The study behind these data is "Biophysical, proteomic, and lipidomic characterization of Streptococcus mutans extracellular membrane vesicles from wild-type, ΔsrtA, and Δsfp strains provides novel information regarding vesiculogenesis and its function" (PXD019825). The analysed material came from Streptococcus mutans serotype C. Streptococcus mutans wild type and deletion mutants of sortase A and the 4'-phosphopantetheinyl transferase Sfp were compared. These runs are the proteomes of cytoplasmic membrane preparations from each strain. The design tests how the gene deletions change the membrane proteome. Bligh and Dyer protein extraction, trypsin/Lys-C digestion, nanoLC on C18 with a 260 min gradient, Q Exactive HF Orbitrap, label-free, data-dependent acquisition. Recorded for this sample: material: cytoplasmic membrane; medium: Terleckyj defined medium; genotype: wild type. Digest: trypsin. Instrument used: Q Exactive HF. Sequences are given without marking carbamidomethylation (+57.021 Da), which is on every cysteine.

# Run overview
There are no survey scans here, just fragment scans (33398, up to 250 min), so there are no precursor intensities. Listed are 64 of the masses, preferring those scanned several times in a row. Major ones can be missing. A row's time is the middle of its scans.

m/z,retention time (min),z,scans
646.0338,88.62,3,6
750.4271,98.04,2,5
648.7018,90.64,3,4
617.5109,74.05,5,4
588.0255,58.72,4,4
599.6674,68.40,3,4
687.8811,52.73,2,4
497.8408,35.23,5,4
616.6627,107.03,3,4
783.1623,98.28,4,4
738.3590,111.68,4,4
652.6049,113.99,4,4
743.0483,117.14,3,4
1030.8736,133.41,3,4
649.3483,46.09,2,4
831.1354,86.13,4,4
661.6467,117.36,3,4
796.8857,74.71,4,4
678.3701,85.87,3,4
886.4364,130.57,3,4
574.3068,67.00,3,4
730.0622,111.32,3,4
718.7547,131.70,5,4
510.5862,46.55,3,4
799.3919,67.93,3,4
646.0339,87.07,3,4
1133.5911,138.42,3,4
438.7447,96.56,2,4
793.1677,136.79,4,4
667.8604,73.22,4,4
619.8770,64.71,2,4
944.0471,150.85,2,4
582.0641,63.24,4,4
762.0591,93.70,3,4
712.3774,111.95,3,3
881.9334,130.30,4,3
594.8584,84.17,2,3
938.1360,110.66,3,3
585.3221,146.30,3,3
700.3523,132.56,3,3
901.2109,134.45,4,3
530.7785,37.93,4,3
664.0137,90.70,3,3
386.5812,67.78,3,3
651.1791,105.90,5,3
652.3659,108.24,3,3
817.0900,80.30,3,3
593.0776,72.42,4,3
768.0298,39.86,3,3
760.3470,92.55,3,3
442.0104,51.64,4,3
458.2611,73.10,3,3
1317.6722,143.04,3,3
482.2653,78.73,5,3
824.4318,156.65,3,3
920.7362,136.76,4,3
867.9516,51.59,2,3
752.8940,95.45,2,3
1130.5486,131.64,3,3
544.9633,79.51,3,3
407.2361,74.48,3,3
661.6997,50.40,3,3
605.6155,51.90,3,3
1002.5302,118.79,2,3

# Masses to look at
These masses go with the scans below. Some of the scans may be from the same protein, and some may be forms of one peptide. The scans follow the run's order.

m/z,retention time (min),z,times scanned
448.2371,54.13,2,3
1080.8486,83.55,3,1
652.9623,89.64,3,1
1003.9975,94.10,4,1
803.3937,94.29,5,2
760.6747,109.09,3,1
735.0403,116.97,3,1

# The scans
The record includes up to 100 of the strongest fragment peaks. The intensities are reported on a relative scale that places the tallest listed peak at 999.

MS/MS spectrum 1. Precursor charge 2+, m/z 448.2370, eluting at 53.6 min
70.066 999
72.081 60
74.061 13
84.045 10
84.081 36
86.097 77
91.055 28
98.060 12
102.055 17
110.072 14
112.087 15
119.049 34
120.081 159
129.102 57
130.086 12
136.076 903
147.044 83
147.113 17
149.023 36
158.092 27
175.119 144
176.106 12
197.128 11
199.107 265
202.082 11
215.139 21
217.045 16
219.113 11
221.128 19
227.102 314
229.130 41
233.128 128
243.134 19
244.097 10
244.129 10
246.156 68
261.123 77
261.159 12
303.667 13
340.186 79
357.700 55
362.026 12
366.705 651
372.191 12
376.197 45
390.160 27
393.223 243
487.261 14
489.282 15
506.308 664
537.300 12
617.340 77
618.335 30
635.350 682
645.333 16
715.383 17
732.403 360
Likeliest peptide: YPELFAR - very strong
Matched peaks: imm. P (70.066), imm. E-H2O (84.045), imm. L/I (86.097), imm. E (102.055), imm. R-NH3 (112.087), imm. F (120.081), imm. Y (136.076), y1-NH3 (158.092), y1 (175.119), internal PE-CO (199.107), internal EL-CO (215.139), internal FA (219.113), internal PE (227.102), y2-NH3 (229.130), a2 (233.128), internal EL (243.134), y2 (246.156), b2 (261.123), internal LF (261.159), internal PEL (340.186), y6-H2O++ (357.700), y6++ (366.705), y3-NH3 (376.197), y3 (393.223), y4-NH3 (489.282), y4 (506.308), y5-H2O (617.340), y5 (635.350), y6-NH3 (715.383), y6 (732.403)

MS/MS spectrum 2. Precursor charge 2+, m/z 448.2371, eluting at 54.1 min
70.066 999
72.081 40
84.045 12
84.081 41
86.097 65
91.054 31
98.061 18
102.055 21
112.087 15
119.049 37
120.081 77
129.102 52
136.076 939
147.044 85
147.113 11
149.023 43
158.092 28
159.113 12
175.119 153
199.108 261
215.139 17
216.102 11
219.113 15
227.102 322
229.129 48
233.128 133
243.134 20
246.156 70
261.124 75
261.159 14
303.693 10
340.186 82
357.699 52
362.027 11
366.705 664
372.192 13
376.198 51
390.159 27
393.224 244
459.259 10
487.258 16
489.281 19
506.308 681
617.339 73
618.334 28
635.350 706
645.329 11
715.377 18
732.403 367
The same precursor as scan 1. The peaks in common include that scan's b2, y1, y2, y3, y4, y5, y6 and y6++.
Likeliest peptide: YPELFAR - very strong
Matched peaks: imm. P (70.066), imm. E-H2O (84.045), imm. L/I (86.097), imm. E (102.055), imm. R-NH3 (112.087), imm. F (120.081), imm. Y (136.076), y1-NH3 (158.092), y1 (175.119), internal PE-CO (199.108), internal EL-CO (215.139), internal FA (219.113), internal PE (227.102), y2-NH3 (229.129), a2 (233.128), internal EL (243.134), y2 (246.156), b2 (261.124), internal LF (261.159), internal PEL (340.186), y6-H2O++ (357.699), y6++ (366.705), y3-NH3 (376.198), y3 (393.224), internal PELF (487.258), y4-NH3 (489.281), y4 (506.308), y5-H2O (617.339), y5 (635.350), y6-NH3 (715.377), y6 (732.403)

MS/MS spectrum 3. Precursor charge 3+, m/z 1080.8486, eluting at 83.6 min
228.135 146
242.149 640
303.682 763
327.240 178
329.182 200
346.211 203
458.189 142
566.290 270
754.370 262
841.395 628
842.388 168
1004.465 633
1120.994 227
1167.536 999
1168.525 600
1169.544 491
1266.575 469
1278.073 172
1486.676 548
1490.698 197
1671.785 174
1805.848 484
Likeliest peptide: TLLNQDSQVGFSYDGKGYVYYSTSGYQAK picked at isotope +1 - strong
Matched peaks: internal LN (228.135), y3-NH3 (329.182), y3 (346.211), y5 (566.290), y7 (754.370), y8 (841.395), y9 (1004.465), y20++ (1120.994), y10 (1167.536), y11 (1266.575), y23++ (1278.073), y13 (1486.676), y15 (1671.785)

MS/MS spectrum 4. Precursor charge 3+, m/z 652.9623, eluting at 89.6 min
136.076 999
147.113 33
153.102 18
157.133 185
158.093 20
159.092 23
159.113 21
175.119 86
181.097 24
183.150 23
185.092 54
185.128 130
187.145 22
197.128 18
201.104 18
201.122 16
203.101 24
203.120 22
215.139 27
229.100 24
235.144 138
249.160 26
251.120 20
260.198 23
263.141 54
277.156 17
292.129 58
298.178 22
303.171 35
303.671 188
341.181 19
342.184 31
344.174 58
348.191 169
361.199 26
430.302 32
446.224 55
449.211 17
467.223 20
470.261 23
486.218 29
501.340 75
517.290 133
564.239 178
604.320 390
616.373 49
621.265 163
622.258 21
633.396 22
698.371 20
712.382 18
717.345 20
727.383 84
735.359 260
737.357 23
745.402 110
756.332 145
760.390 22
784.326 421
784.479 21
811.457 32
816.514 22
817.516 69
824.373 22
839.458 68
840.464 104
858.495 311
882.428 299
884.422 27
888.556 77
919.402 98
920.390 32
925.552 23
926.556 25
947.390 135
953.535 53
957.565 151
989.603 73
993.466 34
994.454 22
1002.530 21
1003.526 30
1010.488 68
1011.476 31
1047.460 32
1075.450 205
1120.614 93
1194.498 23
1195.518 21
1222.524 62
Likeliest peptide: RYEN[+0.9840]GYYQFMSGVWR - strong
Matched peaks: imm. Y (136.076), y1-NH3 (158.093), imm. W (159.092), y1 (175.119), internal YQ (292.129), y2-NH3 (344.174), y2 (361.199), b3 (449.211), y4 (517.290), b4 (564.239), y5 (604.320), b5 (621.265), y6-H2O (717.345), y6 (735.359), a6 (756.332), b6 (784.326), y7 (882.428), b7 (947.390), y8-NH3 (993.466), y8 (1010.488), a8 (1047.460), b8 (1075.450), b9 (1222.524)

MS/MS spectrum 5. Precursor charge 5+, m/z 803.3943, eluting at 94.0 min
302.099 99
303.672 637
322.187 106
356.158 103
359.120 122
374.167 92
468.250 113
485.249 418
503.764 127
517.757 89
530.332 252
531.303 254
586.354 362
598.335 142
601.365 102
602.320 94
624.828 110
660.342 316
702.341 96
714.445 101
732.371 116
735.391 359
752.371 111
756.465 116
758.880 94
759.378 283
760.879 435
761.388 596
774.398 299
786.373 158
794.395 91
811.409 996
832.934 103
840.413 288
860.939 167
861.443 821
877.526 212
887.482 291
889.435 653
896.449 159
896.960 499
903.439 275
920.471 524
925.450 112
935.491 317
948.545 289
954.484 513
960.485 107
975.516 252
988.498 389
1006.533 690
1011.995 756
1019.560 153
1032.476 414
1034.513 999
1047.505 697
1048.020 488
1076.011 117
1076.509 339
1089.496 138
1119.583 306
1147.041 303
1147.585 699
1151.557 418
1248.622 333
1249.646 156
Likeliest peptide: NRFIENEEGKWLYLGEDGAAVTGSQTINGQHLYFR - very strong
Matched peaks: internal GED (302.099), y2 (322.187), internal GEDG (359.120), internal TGSQ (374.167), y3 (485.249), y8++ (517.757), b4 (531.303), y4 (598.335), y10++ (624.828), b5 (660.342), b11++ (702.341), y12++ (732.371), y5 (735.391), y13-NH3++ (752.371), b12++ (758.880), y13++ (760.879), b6 (774.398), y14++ (811.409), b13++ (840.413), y15++ (860.939), y16++ (896.449), b14++ (896.960), b7 (903.439), y7 (920.471), b15++ (925.450), y18++ (960.485), b8 (1032.476), y8 (1034.513), b17++ (1047.505), b18++ (1076.011), b9 (1089.496), b20++ (1147.041), y9 (1147.585)

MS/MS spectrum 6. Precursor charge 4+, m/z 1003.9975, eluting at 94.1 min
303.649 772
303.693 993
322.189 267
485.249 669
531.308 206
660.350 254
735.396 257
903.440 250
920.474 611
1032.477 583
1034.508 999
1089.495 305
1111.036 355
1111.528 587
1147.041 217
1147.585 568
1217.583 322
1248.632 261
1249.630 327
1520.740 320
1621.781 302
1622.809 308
The same neutral mass as scan 5, at another charge and at about the same time. Shared peaks include scan 5's b9, b20++, y2, y3, y5, y7, y8 and y9.
Likeliest peptide: NRFIENEEGKWLYLGEDGAAVTGSQTINGQHLYFR - very strong
Matched peaks: y2 (322.189), y3 (485.249), b4 (531.308), b5 (660.350), y5 (735.396), b7 (903.440), y7 (920.474), b8 (1032.477), y8 (1034.508), b9 (1089.495), y21++ (1111.036), b19++ (1111.528), b20++ (1147.041), y9 (1147.585), b10 (1217.583), y10 (1248.632), y10 M+1 (1249.630), y13 (1520.740), y14 (1621.781)

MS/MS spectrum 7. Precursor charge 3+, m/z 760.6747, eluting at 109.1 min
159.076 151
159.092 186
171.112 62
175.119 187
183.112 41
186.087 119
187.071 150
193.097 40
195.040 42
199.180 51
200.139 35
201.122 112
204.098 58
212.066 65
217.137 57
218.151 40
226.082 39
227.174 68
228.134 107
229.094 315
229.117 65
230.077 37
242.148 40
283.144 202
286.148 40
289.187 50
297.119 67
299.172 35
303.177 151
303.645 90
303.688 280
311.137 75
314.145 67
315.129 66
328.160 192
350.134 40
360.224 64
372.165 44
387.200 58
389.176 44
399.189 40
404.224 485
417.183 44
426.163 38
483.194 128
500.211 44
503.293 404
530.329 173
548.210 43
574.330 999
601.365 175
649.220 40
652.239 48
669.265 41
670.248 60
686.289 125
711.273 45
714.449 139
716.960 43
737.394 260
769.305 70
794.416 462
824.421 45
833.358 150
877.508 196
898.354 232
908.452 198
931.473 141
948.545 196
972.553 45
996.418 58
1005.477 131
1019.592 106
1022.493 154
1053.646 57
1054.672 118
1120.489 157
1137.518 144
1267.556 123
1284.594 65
Likeliest peptide: N[+0.9840]AQGQWFYFDNNGYAVTGAR - weak; or NAQ[+0.9840]GQWFYFDNNGYAVTGAR - very weak; or NAQGQ[+0.9840]WFYFDNNGYAVTGAR - very weak
Too few site-determining ions to place the modification firmly.
Matched peaks under the best match: a2 (159.076), imm. W (159.092), internal AV (171.112), y1 (175.119), internal VT-H2O (183.112), internal QG (186.087), b2 (187.071), internal VT (201.122), internal NN (229.094), internal DN (230.077), internal FY-CO (283.144), y3-NH3 (286.148), b3-H2O (297.119), y3 (303.177), internal FY (311.137), internal QGQ (314.145), b3 (315.129), internal GQW (372.165), y4-NH3 (387.200), y4 (404.224), internal YFD (426.163), b5 (500.211), y5 (503.293), y6 (574.330), b6-NH3 (669.265), b6 (686.289), y7 (737.394), y8 (794.416), b7 (833.358), y9 (908.452), b8 (996.418), y10-NH3 (1005.477), y10 (1022.493), y11-NH3 (1120.489), y11 (1137.518), y12-NH3 (1267.556), y12 (1284.594)

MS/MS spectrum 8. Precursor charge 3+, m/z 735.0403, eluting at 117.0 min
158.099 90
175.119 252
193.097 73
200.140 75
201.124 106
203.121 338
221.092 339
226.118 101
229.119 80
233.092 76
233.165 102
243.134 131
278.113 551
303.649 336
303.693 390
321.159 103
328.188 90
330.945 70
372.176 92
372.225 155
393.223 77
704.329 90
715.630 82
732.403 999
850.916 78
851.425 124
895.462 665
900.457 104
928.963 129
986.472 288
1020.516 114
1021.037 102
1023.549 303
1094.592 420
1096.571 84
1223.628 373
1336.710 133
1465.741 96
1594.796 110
Compared with scan 2, this peptide measures about 1307.64 Da heavier. The peaks in common include that scan's y1, y3 and y6. Shifted by that mass, divided by the ion's charge: scan 2's y6++ to 1020.516 (y18++ here).
Likeliest peptide: YGGAFLEELQ[+0.9840]AKYPELFAR - very strong
Matched peaks: y1 (175.119), a2 (193.097), b2 (221.092), internal LE (243.134), b3 (278.113), internal LEE (372.176), y3 (393.223), y6 (732.403), y7 (895.462), y18++ (1020.516), y8 (1023.549), y9 (1094.592), y10 (1223.628), y11 (1336.710), y12 (1465.741), y13 (1594.796)

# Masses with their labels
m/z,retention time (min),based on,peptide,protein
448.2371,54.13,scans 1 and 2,YPELFAR,gtfB (or a close relative)
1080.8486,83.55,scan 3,TLLNQDSQVGFSYDGKGYVYYSTSGYQAK picked at isotope +1,gtfB
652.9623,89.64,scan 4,RYEN[+0.9840]GYYQFMSGVWR,gtfB
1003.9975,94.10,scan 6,NRFIENEEGKWLYLGEDGAAVTGSQTINGQHLYFR,gtfB
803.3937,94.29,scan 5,NRFIENEEGKWLYLGEDGAAVTGSQTINGQHLYFR,gtfB
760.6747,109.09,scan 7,N[+0.9840]AQGQWFYFDNNGYAVTGAR (site uncertain),gtfB
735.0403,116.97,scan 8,YGGAFLEELQ[+0.9840]AKYPELFAR,gtfB (or a close relative)

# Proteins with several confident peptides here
- Scans 1, 2, 3, 4, 5, 6, 7 and 8: 6 peptides of Glucosyltransferase-I (gtfB, P08987). These scans cover residues 981-999, 1059-1087, 1148-1162, 1215-1249 and 1285-1304 of its 1476 residues. 2 of the peptides could also come from a close relative.